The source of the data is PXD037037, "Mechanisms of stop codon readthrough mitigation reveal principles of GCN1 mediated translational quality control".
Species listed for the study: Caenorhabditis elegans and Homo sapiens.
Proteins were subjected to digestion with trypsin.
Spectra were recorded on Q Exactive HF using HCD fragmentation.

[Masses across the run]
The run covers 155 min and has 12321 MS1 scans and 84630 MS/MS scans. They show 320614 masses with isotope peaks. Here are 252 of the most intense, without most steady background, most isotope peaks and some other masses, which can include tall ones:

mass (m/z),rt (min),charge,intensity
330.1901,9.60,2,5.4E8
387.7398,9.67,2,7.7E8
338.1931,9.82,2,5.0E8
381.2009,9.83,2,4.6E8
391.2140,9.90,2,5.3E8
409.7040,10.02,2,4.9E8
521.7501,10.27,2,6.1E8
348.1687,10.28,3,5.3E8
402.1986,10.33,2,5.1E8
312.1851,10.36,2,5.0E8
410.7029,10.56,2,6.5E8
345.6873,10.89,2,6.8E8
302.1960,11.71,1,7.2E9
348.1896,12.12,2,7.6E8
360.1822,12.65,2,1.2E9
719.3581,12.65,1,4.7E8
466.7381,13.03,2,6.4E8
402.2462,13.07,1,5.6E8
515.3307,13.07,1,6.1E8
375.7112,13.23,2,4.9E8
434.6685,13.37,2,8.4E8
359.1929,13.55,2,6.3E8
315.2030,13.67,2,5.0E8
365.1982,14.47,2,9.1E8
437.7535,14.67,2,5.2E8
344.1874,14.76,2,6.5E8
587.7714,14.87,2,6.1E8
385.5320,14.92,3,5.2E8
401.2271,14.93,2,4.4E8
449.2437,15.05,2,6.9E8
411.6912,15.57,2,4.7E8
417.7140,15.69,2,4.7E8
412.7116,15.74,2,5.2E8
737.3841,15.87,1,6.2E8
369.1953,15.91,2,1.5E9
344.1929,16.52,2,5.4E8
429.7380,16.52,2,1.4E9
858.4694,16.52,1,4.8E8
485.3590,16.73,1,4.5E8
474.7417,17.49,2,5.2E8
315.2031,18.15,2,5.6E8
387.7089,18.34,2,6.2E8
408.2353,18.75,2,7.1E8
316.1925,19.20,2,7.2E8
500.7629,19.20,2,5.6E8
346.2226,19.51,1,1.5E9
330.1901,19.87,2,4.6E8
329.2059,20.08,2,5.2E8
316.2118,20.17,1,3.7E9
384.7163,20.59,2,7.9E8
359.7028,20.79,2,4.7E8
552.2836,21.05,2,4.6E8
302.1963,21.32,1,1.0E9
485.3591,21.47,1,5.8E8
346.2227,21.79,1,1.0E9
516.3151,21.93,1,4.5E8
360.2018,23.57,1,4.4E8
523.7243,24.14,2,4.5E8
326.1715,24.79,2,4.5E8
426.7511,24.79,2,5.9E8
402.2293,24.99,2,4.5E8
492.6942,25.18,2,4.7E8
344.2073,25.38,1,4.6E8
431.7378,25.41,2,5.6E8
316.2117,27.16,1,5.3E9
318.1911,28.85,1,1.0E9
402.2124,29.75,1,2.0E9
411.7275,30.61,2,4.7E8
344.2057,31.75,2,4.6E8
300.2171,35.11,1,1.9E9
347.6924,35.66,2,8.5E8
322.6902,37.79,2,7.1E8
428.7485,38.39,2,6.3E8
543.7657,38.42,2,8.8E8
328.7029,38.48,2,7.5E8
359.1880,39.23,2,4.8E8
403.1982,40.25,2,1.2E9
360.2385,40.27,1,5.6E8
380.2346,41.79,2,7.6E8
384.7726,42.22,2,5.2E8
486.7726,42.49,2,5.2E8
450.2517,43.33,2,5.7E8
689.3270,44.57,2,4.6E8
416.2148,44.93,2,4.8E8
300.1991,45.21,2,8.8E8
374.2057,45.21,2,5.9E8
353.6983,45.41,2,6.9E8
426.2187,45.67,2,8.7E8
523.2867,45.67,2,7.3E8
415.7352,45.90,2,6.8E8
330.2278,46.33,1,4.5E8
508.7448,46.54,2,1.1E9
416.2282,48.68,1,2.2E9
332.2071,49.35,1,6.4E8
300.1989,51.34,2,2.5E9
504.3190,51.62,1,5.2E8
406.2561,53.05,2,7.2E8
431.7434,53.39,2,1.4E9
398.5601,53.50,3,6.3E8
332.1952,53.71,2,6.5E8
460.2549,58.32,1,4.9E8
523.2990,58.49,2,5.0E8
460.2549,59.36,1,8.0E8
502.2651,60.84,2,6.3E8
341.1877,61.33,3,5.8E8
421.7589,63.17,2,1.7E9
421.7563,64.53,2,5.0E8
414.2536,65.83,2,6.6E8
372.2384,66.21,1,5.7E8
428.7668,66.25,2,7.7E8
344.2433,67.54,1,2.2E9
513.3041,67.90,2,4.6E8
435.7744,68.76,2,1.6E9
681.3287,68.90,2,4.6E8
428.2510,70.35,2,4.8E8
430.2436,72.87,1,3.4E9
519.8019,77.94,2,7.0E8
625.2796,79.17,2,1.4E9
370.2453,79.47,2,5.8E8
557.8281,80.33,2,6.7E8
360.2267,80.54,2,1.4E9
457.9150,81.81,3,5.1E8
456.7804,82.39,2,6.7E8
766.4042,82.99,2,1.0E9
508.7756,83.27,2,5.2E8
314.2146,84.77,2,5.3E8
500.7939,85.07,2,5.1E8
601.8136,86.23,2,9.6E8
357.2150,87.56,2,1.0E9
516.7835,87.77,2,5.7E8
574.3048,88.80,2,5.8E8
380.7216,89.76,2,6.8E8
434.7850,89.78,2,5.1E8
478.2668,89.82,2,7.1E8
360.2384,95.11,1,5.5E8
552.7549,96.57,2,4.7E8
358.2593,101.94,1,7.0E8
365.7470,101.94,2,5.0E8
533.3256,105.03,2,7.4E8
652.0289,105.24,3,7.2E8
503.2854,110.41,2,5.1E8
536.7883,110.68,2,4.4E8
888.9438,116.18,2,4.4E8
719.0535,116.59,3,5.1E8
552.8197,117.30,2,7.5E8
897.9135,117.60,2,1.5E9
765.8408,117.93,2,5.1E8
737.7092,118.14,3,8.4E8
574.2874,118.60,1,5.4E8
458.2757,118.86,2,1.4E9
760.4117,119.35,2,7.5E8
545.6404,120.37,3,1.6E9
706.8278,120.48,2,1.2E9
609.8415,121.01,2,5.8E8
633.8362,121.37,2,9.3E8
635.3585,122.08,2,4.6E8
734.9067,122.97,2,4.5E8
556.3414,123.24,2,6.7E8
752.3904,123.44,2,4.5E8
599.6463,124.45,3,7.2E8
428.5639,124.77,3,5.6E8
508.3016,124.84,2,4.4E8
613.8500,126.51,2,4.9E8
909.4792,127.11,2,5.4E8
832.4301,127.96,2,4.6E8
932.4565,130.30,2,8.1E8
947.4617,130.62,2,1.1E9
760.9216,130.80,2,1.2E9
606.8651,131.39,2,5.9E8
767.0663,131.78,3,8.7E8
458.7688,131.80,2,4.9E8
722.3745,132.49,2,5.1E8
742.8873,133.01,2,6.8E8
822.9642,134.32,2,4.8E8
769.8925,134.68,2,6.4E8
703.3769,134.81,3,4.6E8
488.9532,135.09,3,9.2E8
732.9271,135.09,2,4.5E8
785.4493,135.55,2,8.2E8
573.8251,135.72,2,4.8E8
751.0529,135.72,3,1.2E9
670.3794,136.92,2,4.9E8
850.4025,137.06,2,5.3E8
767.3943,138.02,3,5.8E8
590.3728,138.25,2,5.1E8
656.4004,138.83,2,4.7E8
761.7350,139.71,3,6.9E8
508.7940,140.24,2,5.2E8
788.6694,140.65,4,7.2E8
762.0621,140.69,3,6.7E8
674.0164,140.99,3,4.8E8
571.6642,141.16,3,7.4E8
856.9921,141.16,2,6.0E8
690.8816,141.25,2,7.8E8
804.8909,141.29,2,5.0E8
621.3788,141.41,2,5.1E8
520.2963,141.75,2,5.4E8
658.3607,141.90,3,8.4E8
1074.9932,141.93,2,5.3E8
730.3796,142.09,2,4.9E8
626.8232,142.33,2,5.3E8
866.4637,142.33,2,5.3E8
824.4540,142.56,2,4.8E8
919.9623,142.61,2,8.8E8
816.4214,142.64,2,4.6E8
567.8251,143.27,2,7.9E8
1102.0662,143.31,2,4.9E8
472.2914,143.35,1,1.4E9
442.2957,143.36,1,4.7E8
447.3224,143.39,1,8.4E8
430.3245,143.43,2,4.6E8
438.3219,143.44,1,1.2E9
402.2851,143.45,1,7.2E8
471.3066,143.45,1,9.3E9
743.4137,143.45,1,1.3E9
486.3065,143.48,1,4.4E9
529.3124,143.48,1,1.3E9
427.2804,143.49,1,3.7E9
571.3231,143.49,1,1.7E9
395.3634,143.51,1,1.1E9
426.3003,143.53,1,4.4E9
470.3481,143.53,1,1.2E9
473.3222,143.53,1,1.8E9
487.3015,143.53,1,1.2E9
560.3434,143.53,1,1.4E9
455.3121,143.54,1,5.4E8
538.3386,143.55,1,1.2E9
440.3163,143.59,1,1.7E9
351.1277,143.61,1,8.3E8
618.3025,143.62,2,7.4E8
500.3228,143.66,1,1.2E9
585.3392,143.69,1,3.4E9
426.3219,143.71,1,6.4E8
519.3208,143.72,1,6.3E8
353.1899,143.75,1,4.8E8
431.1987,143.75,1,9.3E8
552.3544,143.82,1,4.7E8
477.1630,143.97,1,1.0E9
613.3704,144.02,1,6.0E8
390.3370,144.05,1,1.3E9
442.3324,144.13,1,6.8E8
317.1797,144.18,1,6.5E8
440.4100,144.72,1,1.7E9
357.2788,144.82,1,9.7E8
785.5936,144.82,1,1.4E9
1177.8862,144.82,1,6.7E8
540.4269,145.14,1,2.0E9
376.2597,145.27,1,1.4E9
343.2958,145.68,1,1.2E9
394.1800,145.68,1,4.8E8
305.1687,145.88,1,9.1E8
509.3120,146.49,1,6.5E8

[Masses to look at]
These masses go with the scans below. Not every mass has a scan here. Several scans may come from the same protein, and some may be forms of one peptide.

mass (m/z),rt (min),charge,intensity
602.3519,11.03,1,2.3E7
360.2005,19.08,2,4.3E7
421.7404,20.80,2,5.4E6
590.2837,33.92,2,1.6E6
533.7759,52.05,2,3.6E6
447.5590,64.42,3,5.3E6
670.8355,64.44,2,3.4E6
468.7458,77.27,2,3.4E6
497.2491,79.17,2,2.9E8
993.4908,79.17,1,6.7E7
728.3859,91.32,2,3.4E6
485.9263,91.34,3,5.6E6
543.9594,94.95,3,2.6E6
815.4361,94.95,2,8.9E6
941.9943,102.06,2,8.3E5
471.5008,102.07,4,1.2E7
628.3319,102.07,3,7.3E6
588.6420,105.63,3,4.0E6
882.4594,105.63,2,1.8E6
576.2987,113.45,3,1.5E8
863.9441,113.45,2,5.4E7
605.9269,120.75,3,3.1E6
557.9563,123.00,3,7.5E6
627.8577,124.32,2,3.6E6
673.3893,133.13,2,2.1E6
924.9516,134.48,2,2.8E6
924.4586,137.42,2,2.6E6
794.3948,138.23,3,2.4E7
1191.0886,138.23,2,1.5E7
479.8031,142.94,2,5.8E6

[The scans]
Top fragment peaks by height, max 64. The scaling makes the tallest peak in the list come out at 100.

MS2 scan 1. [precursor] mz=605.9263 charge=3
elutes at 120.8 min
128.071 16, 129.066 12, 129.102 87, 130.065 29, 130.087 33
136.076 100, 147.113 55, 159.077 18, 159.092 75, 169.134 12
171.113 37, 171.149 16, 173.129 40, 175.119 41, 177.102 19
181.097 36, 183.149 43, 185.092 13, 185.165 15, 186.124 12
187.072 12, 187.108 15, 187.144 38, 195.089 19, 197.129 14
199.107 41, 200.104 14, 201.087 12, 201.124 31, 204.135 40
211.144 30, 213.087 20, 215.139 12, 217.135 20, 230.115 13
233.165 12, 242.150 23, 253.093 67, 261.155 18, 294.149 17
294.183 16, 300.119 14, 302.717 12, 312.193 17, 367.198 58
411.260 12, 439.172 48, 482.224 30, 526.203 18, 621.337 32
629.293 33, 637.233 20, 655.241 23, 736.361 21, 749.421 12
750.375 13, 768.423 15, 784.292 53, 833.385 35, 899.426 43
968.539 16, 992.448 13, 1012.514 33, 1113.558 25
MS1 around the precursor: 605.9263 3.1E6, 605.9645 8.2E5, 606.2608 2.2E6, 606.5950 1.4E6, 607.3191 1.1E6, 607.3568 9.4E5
Sequences that fit:
1. DHWSEEAQGFFDYGK [99%]
Interpreted peaks:
136.076  Imm-Y
129.102  y1-H2O
159.092  Imm-W
253.093  b2
367.198  y3
147.113  y1
784.292  b6
439.172  b3
204.135  y2
833.385  y7
629.293  y5
130.087  y1-NH3
482.224  y4
655.241  b5
637.233  b5-H2O
526.203  b4
187.108  y2-NH3
186.124  y2-H2O

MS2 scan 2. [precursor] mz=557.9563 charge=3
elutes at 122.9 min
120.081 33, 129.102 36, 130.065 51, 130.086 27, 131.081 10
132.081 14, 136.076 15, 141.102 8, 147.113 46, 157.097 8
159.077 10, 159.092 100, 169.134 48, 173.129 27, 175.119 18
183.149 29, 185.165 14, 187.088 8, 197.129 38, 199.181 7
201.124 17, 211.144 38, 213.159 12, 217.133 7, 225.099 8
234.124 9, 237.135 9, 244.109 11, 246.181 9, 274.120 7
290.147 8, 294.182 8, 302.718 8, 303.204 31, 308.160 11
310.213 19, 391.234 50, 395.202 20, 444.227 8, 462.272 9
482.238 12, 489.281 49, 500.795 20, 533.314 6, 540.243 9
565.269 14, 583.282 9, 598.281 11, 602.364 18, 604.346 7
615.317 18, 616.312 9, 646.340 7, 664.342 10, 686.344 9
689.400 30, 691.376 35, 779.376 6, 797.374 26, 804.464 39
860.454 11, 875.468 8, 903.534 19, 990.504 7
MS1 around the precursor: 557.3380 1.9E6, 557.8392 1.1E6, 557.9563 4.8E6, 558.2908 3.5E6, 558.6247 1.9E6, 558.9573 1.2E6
Sequences that fit:
1. SAVHSTVDWSIWGVK [99%]
Interpreted peaks:
159.092  Imm-W
489.281  y4
147.113  y1
129.102  y1-H2O
303.204  y3
689.400  y6
130.086  y1-NH3
797.374  b8
395.202  b4
602.364  y5
565.269  b6-H2O
482.238  b5
131.081  a2
159.077  b2
664.342  b7-H2O
583.282  b6
246.181  y2
875.468  y7
444.227  int. SIWG
990.504  y8
779.376  b8-H2O

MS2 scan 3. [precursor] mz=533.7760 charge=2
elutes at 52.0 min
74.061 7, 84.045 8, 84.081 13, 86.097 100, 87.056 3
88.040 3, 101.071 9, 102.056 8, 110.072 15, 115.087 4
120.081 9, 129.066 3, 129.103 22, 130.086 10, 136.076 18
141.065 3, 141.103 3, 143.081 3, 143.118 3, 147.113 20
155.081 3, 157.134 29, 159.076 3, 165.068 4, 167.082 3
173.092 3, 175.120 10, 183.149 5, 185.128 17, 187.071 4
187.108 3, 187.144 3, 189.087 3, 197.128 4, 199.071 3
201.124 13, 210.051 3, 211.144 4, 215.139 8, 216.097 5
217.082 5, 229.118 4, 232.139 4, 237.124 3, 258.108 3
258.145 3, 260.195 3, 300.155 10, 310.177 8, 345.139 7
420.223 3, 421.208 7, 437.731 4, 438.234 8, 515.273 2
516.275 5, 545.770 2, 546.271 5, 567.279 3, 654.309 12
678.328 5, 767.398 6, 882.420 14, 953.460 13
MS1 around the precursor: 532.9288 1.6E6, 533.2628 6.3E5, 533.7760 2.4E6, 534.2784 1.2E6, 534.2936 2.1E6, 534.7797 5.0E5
Sequences that fit:
1. IADISEQYK [99%]
Interpreted peaks:
86.097  Imm-L/I
157.134  a2
129.103  y1-H2O
147.113  y1
136.076  Imm-Y
185.128  b2
882.420  y7
84.081  Imm-K-NH3
201.124  int. IS
953.460  y8
654.309  y5
300.155  b3
130.086  y1-NH3
101.071  Imm-Q
84.045  Imm-E-H2O
102.056  Imm-E
438.234  y3
310.177  y2
421.208  y3-NH3
345.139  int. SEQ
767.398  y6
217.082  int. SE
229.118  int. DI
187.071  int. AD
199.071  int. SE-H2O
258.108  int. EQ
567.279  y4
420.223  y3-H2O
159.076  int. AD-CO
189.087  int. SE-CO
88.040  Imm-D

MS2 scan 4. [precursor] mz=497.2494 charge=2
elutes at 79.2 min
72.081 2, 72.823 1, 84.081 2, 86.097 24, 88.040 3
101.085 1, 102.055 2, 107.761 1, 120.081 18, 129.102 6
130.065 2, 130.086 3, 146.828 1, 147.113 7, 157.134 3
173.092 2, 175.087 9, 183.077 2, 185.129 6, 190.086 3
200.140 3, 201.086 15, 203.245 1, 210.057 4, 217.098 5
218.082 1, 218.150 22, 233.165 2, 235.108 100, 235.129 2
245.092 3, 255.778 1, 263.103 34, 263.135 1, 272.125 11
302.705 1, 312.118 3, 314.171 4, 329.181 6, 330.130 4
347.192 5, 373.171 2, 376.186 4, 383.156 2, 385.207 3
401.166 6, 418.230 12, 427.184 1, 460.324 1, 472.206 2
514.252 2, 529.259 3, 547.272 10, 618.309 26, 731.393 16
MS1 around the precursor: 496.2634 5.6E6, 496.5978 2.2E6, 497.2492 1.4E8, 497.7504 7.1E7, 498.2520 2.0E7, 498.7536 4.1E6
Sequences that fit:
1. DFLAEAEAK [99%]
Interpreted peaks:
235.108  a2
263.103  b2
618.309  y6
86.097  Imm-L/I
218.150  y2
120.081  Imm-F
731.393  y7
201.086  int. AE
418.230  y4
272.125  int. AEA
547.272  y5
147.113  y1
401.166  int. AEAE
329.181  y3-H2O
129.102  y1-H2O
185.129  int. LA
347.192  y3
376.186  b3
330.130  int. EAE
314.171  int. LAE
157.134  int. LA-CO
200.140  y2-H2O
245.092  b2-H2O
130.086  y1-NH3
529.259  y5-H2O
385.207  int. LAEA
312.118  int. EAE-H2O
88.040  a1
173.092  int. AE-CO
102.055  Imm-E
183.077  int. AE-H2O
84.081  Imm-K-NH3

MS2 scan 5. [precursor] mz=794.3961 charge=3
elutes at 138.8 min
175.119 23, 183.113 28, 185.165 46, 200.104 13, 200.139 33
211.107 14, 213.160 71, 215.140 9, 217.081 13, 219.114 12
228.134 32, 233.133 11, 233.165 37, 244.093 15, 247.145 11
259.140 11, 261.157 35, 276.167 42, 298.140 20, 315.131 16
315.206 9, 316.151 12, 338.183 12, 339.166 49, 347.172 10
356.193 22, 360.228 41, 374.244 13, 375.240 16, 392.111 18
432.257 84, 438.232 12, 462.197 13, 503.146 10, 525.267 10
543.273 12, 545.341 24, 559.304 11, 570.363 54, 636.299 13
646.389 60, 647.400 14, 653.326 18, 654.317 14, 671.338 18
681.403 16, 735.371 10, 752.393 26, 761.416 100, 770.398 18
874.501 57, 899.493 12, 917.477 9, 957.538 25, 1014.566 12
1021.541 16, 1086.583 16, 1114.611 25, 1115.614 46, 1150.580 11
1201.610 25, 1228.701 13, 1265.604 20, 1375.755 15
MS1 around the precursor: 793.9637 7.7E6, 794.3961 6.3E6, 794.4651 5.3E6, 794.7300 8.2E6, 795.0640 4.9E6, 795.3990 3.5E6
Sequences that fit:
1. QVQVDTVFAQDEM[Oxidation]IDTIGVTR [99%]
Interpreted peaks:
761.416  y7
432.257  y4
646.389  y6
874.501  y8
339.166  b3-NH3
276.167  y2
200.139  a2
228.134  b2
752.393  b7-H2O
1201.610  y11-CH4SO
957.538  y9-CH4SO
545.341  y5
175.119  y1
356.193  b3
298.140  int. VDT-H2O
1265.604  y11
653.326  b6-H2O
392.111  int. DEM[Oxidation]
671.338  b6
1086.583  y10-CH4SO
375.240  y3
315.131  int. AQD
1021.541  y9
244.093  int. QD
654.317  b6-NH3
211.107  b2-NH3
217.081  int. DT
462.197  int. FAQD
200.104  int. AQ
438.232  b4-NH3
219.114  int. FA
316.151  int. VDT
338.183  b3-H2O
259.140  y2-NH3
1150.580  y10
247.145  int. VF
347.172  int. FAQ
215.140  int. TI
917.477  b8

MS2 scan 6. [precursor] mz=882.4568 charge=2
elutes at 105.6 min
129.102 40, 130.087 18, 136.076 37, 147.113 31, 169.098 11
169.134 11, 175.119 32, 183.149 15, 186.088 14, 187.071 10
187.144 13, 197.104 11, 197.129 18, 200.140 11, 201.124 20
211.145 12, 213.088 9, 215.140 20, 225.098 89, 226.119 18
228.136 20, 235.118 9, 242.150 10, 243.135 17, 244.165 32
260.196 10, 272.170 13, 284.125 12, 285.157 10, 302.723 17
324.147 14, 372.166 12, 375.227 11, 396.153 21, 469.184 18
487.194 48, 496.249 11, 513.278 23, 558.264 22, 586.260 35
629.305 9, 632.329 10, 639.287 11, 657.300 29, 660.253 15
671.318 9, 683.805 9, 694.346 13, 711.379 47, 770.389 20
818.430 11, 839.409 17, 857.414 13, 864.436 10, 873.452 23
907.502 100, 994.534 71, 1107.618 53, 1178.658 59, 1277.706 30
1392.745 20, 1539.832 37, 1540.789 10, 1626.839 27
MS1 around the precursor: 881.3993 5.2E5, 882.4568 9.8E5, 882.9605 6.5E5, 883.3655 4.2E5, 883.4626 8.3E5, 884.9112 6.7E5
Sequences that fit:
1. HSFDVALSPVPTPGSPR [99%]
Interpreted peaks:
907.502  y9
225.098  b2
994.534  y10
1178.658  y12
1107.618  y11
487.194  b4
711.379  y7
1539.832  y15
586.260  b5
175.119  y1
1277.706  y13
657.300  b6
1626.839  y16
873.452  precursor-H2O²⁺
513.278  y5
558.264  a5
770.389  b7
201.124  int. LS
1392.745  y14
197.129  int. PV
469.184  b4-H2O
839.409  b8-H2O
857.414  b8
694.346  y7-NH3
272.170  y2
372.166  b3
169.134  int. PV-CO
197.104  a2
639.287  b6-H2O
496.249  y5-NH3
629.305  a6

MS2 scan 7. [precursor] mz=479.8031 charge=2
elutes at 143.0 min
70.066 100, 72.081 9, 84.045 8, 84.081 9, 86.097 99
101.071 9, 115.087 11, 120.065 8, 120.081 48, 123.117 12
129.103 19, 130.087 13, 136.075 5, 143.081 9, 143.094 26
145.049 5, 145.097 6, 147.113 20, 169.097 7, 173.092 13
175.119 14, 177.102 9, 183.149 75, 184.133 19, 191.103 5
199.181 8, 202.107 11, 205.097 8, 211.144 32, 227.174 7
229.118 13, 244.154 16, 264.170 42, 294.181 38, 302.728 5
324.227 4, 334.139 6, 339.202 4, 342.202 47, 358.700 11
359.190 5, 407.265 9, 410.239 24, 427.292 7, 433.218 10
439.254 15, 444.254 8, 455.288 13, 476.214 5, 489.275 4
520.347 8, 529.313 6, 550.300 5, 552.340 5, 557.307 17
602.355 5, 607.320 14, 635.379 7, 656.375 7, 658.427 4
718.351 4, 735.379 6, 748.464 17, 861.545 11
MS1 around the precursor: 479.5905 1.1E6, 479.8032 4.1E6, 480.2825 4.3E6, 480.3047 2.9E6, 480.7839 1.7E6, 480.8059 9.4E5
Sequences that fit:
1. PLIDLLFK [99%]
Interpreted peaks:
70.066  Imm-P
86.097  Imm-L/I
183.149  a2
120.081  Imm-F
342.202  int. LID
294.181  y2
211.144  b2
147.113  y1
129.103  y1-H2O
748.464  y6
439.254  b4
130.087  y1-NH3
229.118  int. ID
455.288  int. LIDL
861.545  y7
84.081  Imm-K-NH3
407.265  y3
520.347  y4
199.181  int. LI-CO
635.379  y5
227.174  int. LI
552.340  b5
324.227  b3

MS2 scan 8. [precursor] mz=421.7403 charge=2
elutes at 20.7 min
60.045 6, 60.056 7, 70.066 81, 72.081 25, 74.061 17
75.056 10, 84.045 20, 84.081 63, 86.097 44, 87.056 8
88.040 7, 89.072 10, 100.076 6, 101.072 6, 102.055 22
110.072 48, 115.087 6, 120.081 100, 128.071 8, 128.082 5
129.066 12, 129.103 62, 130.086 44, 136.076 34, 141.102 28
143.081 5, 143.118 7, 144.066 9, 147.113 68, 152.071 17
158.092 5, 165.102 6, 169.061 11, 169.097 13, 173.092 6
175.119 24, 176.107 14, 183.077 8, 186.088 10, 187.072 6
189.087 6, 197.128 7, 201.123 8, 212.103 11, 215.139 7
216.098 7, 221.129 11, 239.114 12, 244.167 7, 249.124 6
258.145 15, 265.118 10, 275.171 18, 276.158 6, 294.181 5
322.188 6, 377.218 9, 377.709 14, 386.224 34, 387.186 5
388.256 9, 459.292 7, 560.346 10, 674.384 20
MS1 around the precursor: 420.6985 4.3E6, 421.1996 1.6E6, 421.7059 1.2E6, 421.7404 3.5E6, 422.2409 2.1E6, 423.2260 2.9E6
Sequences that fit:
1. APNTAIGAK [99%]
Interpreted peaks:
70.066  Imm-P
147.113  y1
84.081  Imm-K-NH3
129.103  y1-H2O
86.097  Imm-L/I
130.086  y1-NH3
386.224  y8²⁺
141.102  a2
674.384  y7
275.171  y3
74.061  Imm-T
258.145  y3-NH3
377.709  y8-NH3²⁺
169.097  b2
560.346  y6
388.256  y4
377.218  y8-H2O²⁺
87.056  Imm-N
201.123  y2-NH3
459.292  y5

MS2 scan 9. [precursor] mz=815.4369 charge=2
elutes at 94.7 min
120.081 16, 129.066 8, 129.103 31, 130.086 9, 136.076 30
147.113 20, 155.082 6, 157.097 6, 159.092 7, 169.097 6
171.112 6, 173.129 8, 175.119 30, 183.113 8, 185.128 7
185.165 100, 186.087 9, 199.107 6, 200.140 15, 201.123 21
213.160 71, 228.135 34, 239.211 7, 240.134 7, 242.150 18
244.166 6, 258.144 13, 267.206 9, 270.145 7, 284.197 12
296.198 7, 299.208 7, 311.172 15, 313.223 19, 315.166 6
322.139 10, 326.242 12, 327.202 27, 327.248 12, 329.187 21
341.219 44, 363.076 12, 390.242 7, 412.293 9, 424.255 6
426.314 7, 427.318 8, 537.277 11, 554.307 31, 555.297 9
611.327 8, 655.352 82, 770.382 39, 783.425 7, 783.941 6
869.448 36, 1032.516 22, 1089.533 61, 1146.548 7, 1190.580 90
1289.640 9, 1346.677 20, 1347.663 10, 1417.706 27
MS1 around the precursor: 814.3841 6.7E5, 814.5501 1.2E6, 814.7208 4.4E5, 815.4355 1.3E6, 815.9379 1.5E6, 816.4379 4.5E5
Sequences that fit:
1. VIAGVTGYVDTPQGPR [99%]
Interpreted peaks:
185.165  a2
1190.580  y11
655.352  y6
213.160  b2
1089.533  y10
341.219  b4
770.382  y7
869.448  y8
228.135  int. AGV
129.103  int. GV-CO
554.307  y5
175.119  y1
136.076  Imm-Y
1417.706  y14
1032.516  y9
201.123  int. VT
1346.677  y13
313.223  a4
242.150  int. IAG
258.144  int. GVT
284.197  b3
537.277  y5-NH3
322.139  int. TGY
186.087  int. QG
1289.640  y12
183.113  int. VT-H2O
173.129  int. VT-CO
129.066  int. AG
240.134  int. GVT-H2O
185.128  int. IA
155.082  int. GP
157.097  int. GV
171.112  int. TP-CO
199.107  int. TP
315.166  int. GVTG

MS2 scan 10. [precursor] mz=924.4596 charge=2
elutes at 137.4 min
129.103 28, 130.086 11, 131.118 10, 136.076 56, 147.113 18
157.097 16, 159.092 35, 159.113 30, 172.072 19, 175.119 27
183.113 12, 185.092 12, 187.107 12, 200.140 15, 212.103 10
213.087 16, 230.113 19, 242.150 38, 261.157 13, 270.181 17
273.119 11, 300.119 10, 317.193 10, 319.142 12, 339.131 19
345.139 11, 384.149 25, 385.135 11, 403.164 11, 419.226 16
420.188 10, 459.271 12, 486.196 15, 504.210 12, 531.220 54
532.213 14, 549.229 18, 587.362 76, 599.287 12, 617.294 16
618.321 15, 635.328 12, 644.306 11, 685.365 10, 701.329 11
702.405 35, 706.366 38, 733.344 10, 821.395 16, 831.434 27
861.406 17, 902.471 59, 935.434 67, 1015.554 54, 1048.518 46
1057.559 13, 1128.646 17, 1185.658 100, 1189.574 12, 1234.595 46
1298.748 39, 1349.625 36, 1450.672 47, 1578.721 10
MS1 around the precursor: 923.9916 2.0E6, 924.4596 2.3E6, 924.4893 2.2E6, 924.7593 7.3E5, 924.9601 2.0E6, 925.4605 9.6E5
Sequences that fit:
1. GVIQTDWINDANGFAAR [99%]
Interpreted peaks:
935.434  y9
531.220  int. QTDW
1450.672  y13
1234.595  y11
1048.518  y10
706.366  y7
1349.625  y12
159.092  Imm-W
129.103  a2
175.119  y1
270.181  b3
157.097  b2
821.395  y8
319.142  int. NGF
635.328  y6
403.164  int. TDW
345.139  int. QTD
1578.721  y14
317.193  y3

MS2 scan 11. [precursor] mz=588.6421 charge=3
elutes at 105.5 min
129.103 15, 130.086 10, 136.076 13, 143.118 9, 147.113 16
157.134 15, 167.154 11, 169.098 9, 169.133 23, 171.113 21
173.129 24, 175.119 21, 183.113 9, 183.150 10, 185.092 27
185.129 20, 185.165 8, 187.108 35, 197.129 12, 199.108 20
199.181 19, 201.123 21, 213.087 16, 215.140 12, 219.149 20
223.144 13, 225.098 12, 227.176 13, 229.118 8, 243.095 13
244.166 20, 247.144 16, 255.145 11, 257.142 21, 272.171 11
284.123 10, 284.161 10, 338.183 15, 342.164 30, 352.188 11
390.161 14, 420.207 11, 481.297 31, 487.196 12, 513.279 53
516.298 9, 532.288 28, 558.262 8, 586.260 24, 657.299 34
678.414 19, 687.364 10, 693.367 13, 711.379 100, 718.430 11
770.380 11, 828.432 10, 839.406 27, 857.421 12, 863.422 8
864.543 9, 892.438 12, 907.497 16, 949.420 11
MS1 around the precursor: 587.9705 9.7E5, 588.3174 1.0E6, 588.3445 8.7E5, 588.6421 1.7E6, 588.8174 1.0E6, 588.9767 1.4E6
The same neutral mass as scan 6, at another charge and at about the same time. Shared peaks include scan 6's b6, b7, b8, y1, y2, y5, y7 and y9.
Sequences that fit:
1. HSFDVALSPVPTPGSPR [99%]
Interpreted peaks:
711.379  y7
513.279  y5
657.299  b6
839.406  b8-H2O
586.260  b5
257.142  y5²⁺
175.119  y1
907.497  y9
693.367  y7-H2O
857.421  b8
225.098  b2
487.196  b4
272.171  y2
770.380  b7
420.207  b8-H2O²⁺
255.145  y2-NH3
284.161  int. SPV

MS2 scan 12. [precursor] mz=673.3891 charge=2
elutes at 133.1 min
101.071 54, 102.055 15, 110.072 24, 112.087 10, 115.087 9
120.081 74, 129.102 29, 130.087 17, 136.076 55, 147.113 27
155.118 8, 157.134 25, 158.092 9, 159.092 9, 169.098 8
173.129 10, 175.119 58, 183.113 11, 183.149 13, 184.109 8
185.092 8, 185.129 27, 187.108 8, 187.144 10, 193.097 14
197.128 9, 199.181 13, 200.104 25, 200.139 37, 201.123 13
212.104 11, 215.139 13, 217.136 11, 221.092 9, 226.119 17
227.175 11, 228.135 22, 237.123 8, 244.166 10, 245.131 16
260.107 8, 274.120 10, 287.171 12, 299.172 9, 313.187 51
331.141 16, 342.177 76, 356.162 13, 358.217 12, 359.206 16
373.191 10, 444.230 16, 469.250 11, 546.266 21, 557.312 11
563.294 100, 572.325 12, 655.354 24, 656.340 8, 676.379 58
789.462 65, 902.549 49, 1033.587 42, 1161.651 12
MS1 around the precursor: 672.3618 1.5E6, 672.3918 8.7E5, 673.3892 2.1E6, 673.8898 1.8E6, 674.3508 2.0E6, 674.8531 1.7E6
Sequences that fit:
1. IAQMLLLPQYR [99%]
Interpreted peaks:
563.294  y4
789.462  y6
175.119  y1
676.379  y5
136.076  Imm-Y
101.071  Imm-Q
313.187  b3
902.549  y7
1033.587  y8
185.129  b2
157.134  a2
200.104  int. AQ
546.266  y4-NH3
226.119  int. PQ
245.131  int. ML
444.230  b4
199.181  int. LL-CO
1161.651  y9
358.217  int. MLL
557.312  b5
227.175  int. LL
217.136  int. ML-CO
373.191  int. QML
112.087  Imm-R-NH3
158.092  y1-NH3
260.107  int. QM

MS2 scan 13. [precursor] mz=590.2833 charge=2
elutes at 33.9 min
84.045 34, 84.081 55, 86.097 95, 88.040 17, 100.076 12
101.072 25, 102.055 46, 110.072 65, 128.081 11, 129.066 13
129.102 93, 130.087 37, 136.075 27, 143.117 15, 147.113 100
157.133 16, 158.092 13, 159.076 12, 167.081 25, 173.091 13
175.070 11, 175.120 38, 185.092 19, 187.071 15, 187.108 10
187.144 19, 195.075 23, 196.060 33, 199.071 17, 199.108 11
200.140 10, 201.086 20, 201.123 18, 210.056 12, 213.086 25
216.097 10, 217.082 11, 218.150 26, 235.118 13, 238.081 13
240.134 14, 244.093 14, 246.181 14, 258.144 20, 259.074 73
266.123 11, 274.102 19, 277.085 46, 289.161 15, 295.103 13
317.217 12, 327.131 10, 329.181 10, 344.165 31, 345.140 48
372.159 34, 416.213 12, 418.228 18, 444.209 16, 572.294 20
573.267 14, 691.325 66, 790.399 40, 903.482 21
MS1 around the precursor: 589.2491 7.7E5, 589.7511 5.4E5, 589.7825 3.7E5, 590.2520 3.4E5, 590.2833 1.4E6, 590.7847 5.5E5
Sequences that fit:
1. EM[Oxidation]IVGSEAEAK [99%]
Interpreted peaks:
147.113  y1
86.097  Imm-L/I
129.102  y1-H2O
259.074  b2-H2O
691.325  y7
84.081  Imm-K-NH3
345.140  int. GSEA
277.085  b2
102.055  a1
790.399  y8
130.087  y1-NH3
372.159  b3-H2O
84.045  Imm-E-H2O
218.150  y2
213.086  b2-CH4SO
903.482  y9
274.102  int. GSE
201.123  y2-NH3
418.228  y4
329.181  y3-H2O
200.140  y2-H2O

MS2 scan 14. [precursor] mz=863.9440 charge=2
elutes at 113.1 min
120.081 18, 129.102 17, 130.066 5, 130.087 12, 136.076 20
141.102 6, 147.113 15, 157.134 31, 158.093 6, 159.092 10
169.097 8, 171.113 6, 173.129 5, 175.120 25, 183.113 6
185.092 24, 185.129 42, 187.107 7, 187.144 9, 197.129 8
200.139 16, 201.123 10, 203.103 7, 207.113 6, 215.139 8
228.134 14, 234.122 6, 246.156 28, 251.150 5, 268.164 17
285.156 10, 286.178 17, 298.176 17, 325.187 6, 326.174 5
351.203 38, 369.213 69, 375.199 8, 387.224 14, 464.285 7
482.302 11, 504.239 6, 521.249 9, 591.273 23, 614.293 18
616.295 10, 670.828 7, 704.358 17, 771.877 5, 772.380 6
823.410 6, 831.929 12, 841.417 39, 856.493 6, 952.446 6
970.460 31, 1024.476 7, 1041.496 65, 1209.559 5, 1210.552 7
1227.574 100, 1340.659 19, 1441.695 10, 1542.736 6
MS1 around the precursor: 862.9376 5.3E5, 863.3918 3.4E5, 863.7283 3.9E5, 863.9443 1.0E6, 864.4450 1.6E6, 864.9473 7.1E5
Sequences that fit:
1. ALTTIWAEHLSEEAR [99%]
Interpreted peaks:
1227.574  y10
369.213  b4-H2O
1041.496  y9
185.129  b2
841.417  y7
157.134  a2
970.460  y8
246.156  y2
175.120  y1
185.092  int. TT-H2O
591.273  y5
1340.659  y11
614.293  y10²⁺
704.358  y6
268.164  b3-H2O
286.178  b3
387.224  b4
482.302  b5-H2O
1441.695  y12
201.123  int. LS
159.092  Imm-W
521.249  y9²⁺
187.144  int. LT-CO
197.129  int. LT-H2O
375.199  y3
215.139  int. LT
1210.552  y10-NH3
1024.476  y9-NH3
670.828  y11²⁺
203.103  int. TT
952.446  y8-H2O
772.380  y13²⁺ 13C
183.113  int. LS-H2O
504.239  y4
823.410  y7-H2O
158.093  y1-NH3
1209.559  y10-H2O
173.129  int. LS-CO
251.150  int. HL
771.877  y13²⁺

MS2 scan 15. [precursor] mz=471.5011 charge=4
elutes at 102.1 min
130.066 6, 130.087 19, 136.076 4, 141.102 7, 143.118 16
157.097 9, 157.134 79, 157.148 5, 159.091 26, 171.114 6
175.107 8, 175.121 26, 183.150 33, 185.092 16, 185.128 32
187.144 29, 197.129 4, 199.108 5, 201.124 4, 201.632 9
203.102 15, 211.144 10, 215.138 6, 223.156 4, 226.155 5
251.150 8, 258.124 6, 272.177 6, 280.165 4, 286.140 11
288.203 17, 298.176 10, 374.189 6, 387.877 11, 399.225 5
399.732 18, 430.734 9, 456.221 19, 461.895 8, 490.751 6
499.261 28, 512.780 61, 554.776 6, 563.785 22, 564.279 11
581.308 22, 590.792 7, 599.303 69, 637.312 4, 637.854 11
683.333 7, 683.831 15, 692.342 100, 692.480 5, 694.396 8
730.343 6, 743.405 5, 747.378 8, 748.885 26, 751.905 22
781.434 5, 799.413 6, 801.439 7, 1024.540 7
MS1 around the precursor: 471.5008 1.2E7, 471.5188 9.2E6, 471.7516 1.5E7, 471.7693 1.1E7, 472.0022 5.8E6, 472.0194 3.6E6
Relative to scan 14, the neutral mass is about 156.10 Da heavier. Recurring here: scan 14's b2 and y1. Shifted by that mass, divided by the ion's charge: that scan's y5 to 747.378 (y6 here), y9²⁺ to 599.303 (y10²⁺ here), y10²⁺ to 692.342 (y11²⁺ here), y11²⁺ to 748.885 (y12²⁺ here).
Sequences that fit:
1. ALTTIWAEHLSEEARR [99%]
Interpreted peaks:
692.342  y11²⁺
157.134  a2
599.303  y10²⁺
185.128  b2
187.144  int. LT-CO
499.261  y8²⁺
748.885  y12²⁺
175.121  y1
159.091  Imm-W
563.785  y9²⁺
185.092  int. TT-H2O
203.102  int. TT
683.831  y11-NH3²⁺
430.734  y7²⁺
201.632  y3²⁺
251.150  int. HL
175.107  int. TT-CO
461.895  y11³⁺
747.378  y6
590.792  y10-NH3²⁺
683.333  y11-H2O²⁺
490.751  y8-NH3²⁺
215.138  int. LT
554.776  y9-H2O²⁺
799.413  y13²⁺
374.189  y6²⁺
730.343  y6-NH3
258.124  int. WA
197.129  int. LT-H2O
223.156  int. HL-CO
201.124  int. LS

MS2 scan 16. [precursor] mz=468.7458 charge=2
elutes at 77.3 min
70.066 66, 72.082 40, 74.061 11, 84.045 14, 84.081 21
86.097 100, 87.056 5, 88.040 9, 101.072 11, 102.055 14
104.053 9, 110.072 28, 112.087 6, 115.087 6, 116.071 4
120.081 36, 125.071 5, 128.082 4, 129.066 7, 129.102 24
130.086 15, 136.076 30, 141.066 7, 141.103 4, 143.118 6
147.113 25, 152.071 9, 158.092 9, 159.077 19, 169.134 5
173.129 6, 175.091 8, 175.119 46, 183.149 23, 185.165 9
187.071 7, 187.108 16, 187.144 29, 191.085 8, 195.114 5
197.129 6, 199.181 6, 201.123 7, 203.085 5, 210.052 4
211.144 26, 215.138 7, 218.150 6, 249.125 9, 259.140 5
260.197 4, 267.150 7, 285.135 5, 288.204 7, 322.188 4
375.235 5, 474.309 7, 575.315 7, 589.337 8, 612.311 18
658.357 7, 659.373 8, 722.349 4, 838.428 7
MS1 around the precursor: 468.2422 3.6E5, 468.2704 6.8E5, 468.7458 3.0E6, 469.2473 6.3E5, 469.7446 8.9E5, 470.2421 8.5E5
Sequences that fit:
1. SM[Oxidation]LDK[Carboxymethyl]IR [55%]
2. TLM[Oxidation]GELTR [10%]
More than one peptide fits the precursor and some of the fragments.
Interpreted peaks for the leading candidate:
86.097  Imm-L/I
175.119  y1
88.040  Imm-D
158.092  y1-NH3
104.053  Imm-M
589.337  y4
474.309  y3
288.204  y2
112.087  Imm-R-NH3

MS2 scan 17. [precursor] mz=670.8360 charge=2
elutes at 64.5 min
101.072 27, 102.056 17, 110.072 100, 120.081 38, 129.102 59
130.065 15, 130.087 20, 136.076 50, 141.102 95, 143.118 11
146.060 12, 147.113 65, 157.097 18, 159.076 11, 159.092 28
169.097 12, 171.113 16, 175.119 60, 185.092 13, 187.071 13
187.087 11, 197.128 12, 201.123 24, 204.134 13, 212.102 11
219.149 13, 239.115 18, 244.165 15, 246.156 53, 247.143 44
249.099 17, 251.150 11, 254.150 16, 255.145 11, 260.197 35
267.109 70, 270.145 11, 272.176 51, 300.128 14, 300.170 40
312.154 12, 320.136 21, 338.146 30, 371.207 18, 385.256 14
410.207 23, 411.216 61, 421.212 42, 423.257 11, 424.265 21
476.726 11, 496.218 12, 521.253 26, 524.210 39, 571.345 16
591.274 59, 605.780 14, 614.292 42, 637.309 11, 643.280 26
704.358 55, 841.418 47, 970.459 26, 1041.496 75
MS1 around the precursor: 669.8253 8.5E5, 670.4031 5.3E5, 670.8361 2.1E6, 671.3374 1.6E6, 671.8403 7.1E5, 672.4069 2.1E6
Relative to scan 14, the neutral mass is about 386.22 Da lighter. Shared peaks include that scan's y2, y5, y6, y7, y8, y9, y9²⁺ and y10²⁺.
Sequences that fit:
1. IWAEHLSEEAR [99%]
Interpreted peaks:
110.072  Imm-H
1041.496  y9
267.109  int. EH
175.119  y1
591.274  y5
704.358  y6
246.156  y2
272.176  a2
841.418  y7
421.212  y7²⁺
614.292  y10²⁺
300.170  b2
338.146  int. AEH
159.092  Imm-W
521.253  y9²⁺
970.459  y8
201.123  int. LS
410.207  b7-H2O²⁺
320.136  int. AEH-H2O
371.207  b3
239.115  int. EH-CO
102.056  Imm-E
249.099  int. EH-H2O
605.780  y10-NH3²⁺
476.726  y8-H2O²⁺
251.150  int. HL
637.309  b5

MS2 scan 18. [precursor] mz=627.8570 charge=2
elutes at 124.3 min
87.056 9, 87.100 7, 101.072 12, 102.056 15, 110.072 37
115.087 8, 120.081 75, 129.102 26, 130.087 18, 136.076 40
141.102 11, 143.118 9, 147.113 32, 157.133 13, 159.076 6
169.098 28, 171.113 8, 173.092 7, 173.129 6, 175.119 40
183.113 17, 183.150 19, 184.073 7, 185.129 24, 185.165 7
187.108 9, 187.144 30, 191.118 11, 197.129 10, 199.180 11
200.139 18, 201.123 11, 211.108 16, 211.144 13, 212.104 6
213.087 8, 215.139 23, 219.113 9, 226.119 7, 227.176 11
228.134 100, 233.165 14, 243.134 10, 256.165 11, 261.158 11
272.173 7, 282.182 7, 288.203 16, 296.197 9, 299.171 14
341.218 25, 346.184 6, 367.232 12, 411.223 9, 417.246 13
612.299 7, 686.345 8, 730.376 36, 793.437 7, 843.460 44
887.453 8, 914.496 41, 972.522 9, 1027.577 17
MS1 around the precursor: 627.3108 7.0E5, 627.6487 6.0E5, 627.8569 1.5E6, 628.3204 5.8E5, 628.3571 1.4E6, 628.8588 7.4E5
Sequences that fit:
1. LNLALTPDELR [99%]
Interpreted peaks:
228.134  b2
843.460  y7
914.496  y8
175.119  y1
730.376  y6
341.218  b3
200.139  a2
1027.577  y9
211.108  b2-NH3
288.203  y2
102.056  Imm-E
299.171  int. NLA
417.246  y3
87.056  Imm-N
612.299  y5-NH3

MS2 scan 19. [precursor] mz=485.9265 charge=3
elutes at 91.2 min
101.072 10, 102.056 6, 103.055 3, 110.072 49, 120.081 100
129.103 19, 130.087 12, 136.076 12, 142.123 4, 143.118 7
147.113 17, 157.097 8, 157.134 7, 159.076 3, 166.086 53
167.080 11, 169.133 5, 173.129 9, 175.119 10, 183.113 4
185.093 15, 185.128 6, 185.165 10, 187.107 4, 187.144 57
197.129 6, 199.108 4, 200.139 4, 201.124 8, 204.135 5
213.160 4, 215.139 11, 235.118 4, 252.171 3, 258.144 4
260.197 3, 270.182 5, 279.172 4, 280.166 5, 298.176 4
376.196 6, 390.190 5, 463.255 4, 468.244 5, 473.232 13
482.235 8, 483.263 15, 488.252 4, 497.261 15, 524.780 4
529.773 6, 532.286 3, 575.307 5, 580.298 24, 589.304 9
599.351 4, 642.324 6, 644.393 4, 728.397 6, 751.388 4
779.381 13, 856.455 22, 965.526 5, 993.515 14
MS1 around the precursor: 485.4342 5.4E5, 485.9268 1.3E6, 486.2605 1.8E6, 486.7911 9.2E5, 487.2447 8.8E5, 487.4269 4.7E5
Sequences that fit:
1. TIDRIEQHPSIF [99%]
Interpreted peaks:
120.081  Imm-F
187.144  a2
166.086  y1
110.072  Imm-H
580.298  b10-H2O²⁺
856.455  b7
497.261  b8²⁺
185.093  int. PS
993.515  b8
167.080  int. PS-H2O
215.139  b2
101.072  Imm-Q
589.304  b10²⁺
173.129  int. SI-CO
157.097  int. PS-CO
201.124  int. SI
102.056  Imm-E
728.397  b6
197.129  b2-H2O
280.166  int. PSI-H2O
279.172  y2
488.252  b8-H2O²⁺
235.118  int. HP
599.351  b5
183.113  int. SI-H2O
463.255  y4
298.176  int. PSI

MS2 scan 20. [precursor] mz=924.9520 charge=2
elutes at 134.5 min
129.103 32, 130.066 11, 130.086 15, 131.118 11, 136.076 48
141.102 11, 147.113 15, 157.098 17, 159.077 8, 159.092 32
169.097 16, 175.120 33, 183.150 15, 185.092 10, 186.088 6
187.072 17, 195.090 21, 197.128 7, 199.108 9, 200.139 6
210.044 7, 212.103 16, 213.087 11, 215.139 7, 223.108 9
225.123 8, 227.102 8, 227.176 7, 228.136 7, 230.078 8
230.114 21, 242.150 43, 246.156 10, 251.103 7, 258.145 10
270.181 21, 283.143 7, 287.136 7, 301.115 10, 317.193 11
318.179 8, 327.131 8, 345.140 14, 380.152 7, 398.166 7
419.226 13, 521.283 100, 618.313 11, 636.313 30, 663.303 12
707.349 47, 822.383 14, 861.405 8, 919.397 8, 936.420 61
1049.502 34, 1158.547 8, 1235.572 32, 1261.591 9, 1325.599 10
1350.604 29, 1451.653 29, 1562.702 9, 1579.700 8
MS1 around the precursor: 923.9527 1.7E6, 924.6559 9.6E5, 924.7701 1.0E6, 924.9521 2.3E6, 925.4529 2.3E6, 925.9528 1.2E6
Compared with scan 10, this peptide measures about 0.98 Da heavier. Shared peaks include that scan's b2, b3, y1 and y3. Shifted by that mass: that scan's y6 to 636.313, y7 to 707.349, y8 to 822.383, y9 to 936.420, y10 to 1049.502.
Sequences that fit:
1. GVIQTDWINDAN[Deamidated]GFAAR [99%]
Interpreted peaks:
521.283  y5
936.420  y9
707.349  y7
242.150  int. IQ
1049.502  y10
175.120  y1
1235.572  y11
129.103  a2
159.092  Imm-W
636.313  y6
1451.653  y13
1350.604  y12
230.114  int. QT
270.181  b3
187.072  int. DA
157.098  b2
212.103  int. QT-H2O
822.383  y8
345.140  int. QTD
317.193  y3
301.115  int. NDA
246.156  y2
1562.702  y14-NH3
919.397  y9-NH3
230.078  int. ND
327.131  int. QTD-H2O
1579.700  y14
159.077  int. DA-CO
228.136  int. IN
200.139  int. IN-CO

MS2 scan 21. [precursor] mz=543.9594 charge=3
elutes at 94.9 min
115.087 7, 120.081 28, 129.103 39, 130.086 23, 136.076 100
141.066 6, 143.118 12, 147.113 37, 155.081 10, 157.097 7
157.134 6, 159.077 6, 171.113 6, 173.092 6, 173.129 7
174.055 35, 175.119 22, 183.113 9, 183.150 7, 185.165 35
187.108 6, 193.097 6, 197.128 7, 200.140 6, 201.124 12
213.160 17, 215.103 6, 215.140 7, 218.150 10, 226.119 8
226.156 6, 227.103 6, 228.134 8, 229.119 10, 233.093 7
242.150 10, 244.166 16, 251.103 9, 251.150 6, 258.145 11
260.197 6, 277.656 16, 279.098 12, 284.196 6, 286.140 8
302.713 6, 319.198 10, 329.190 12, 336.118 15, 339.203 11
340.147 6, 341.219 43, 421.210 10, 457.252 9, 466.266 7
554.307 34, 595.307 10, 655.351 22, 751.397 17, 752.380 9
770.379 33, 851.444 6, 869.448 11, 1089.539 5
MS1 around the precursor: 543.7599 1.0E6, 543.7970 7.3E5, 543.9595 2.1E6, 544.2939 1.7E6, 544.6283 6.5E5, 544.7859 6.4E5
Same neutral mass as scan 9, in a different charge state and at about the same time. Recurring here: that scan's b3, b4, y1, y5, y6, y7, y8 and y10.
Sequences that fit:
1. VIAGVTGYVDTPQGPR [99%]
Interpreted peaks:
136.076  Imm-Y
341.219  b4
129.103  int. GV-CO
185.165  a2
554.307  y5
770.379  y7
655.351  y6
175.119  y1
213.160  b2
277.656  y5²⁺
329.190  y3
201.124  int. VT
258.145  int. GVT
869.448  y8
242.150  int. IAG
421.210  int. VTGY
155.081  int. GP
457.252  y4
183.113  int. VT-H2O
228.134  int. AGV
226.119  int. PQ
157.097  int. GV
173.129  int. VT-CO
141.066  int. TG-H2O
187.108  int. VD-CO
851.444  y8-H2O
159.077  int. TG
215.103  int. VD
284.196  b3
1089.539  y10

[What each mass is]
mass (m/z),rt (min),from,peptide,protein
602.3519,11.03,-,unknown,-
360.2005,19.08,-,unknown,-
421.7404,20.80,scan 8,APNTAIGAK,C14C10.5
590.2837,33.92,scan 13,EM[Oxidation]IVGSEAEAK,mogs-1
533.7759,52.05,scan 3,IADISEQYK,C14C10.5
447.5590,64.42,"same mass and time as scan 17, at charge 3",IWAEHLSEEAR,rpl-3
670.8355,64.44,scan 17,IWAEHLSEEAR,rpl-3
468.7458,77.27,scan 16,SM[Oxidation]LDK[Carboxymethyl]IR (uncertain),"mogs-1, if the peptide is right"
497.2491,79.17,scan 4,DFLAEAEAK,rpl-3
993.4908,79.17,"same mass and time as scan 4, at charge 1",DFLAEAEAK,rpl-3
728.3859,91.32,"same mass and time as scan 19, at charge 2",TIDRIEQHPSIF,hat-1
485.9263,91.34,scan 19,TIDRIEQHPSIF,hat-1
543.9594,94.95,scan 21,VIAGVTGYVDTPQGPR,rpl-3
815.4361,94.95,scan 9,VIAGVTGYVDTPQGPR,rpl-3
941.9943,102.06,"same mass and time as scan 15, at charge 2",ALTTIWAEHLSEEARR,rpl-3
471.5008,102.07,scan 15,ALTTIWAEHLSEEARR,rpl-3
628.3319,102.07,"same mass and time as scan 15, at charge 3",ALTTIWAEHLSEEARR,rpl-3
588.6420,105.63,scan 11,HSFDVALSPVPTPGSPR,mogs-1
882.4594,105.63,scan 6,HSFDVALSPVPTPGSPR,mogs-1
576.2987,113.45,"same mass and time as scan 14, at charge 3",ALTTIWAEHLSEEAR,rpl-3
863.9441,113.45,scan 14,ALTTIWAEHLSEEAR,rpl-3
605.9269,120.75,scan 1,DHWSEEAQGFFDYGK,mogs-1
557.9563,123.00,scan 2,SAVHSTVDWSIWGVK,tomm-22
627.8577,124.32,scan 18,LNLALTPDELR,hat-1
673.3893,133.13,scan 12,IAQMLLLPQYR,hat-1
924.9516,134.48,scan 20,GVIQTDWINDAN[Deamidated]GFAAR,mogs-1
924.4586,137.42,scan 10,GVIQTDWINDANGFAAR,mogs-1
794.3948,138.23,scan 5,QVQVDTVFAQDEM[Oxidation]IDTIGVTR,rpl-3
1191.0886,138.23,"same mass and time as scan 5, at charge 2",QVQVDTVFAQDEM[Oxidation]IDTIGVTR,rpl-3
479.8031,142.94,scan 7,PLIDLLFK,C14C10.5

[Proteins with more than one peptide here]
- Scans 1, 6, 10, 11, 13 and 20: 4 peptides of Mannosyl-oligosaccharide glucosidase (mogs-1, Q19426). These scans cover residues 160-176, 436-446 and 594-625 of its 796 residues. Scan 16 may belong here too.
- Scans 3, 7 and 8: 3 peptides of Proteasome activator complex subunit 4 (C14C10.5, Q17971). These scans cover residues 1280-1288, 1495-1502 and 1588-1596 of its 1908 residues.
- Scans 4, 5, 9, 14, 15, 17 and 21: 6 peptides of Large ribosomal subunit protein uL3 (rpl-3, P50880). These scans cover residues 85-116, 204-224 and 392-400 of its 401 residues.
- Scans 12, 18 and 19: 3 peptides of Histone acetyltransferase type B catalytic subunit (hat-1, Q21484). These scans cover residues 225-235, 360-370 and 400-411 of its 411 residues.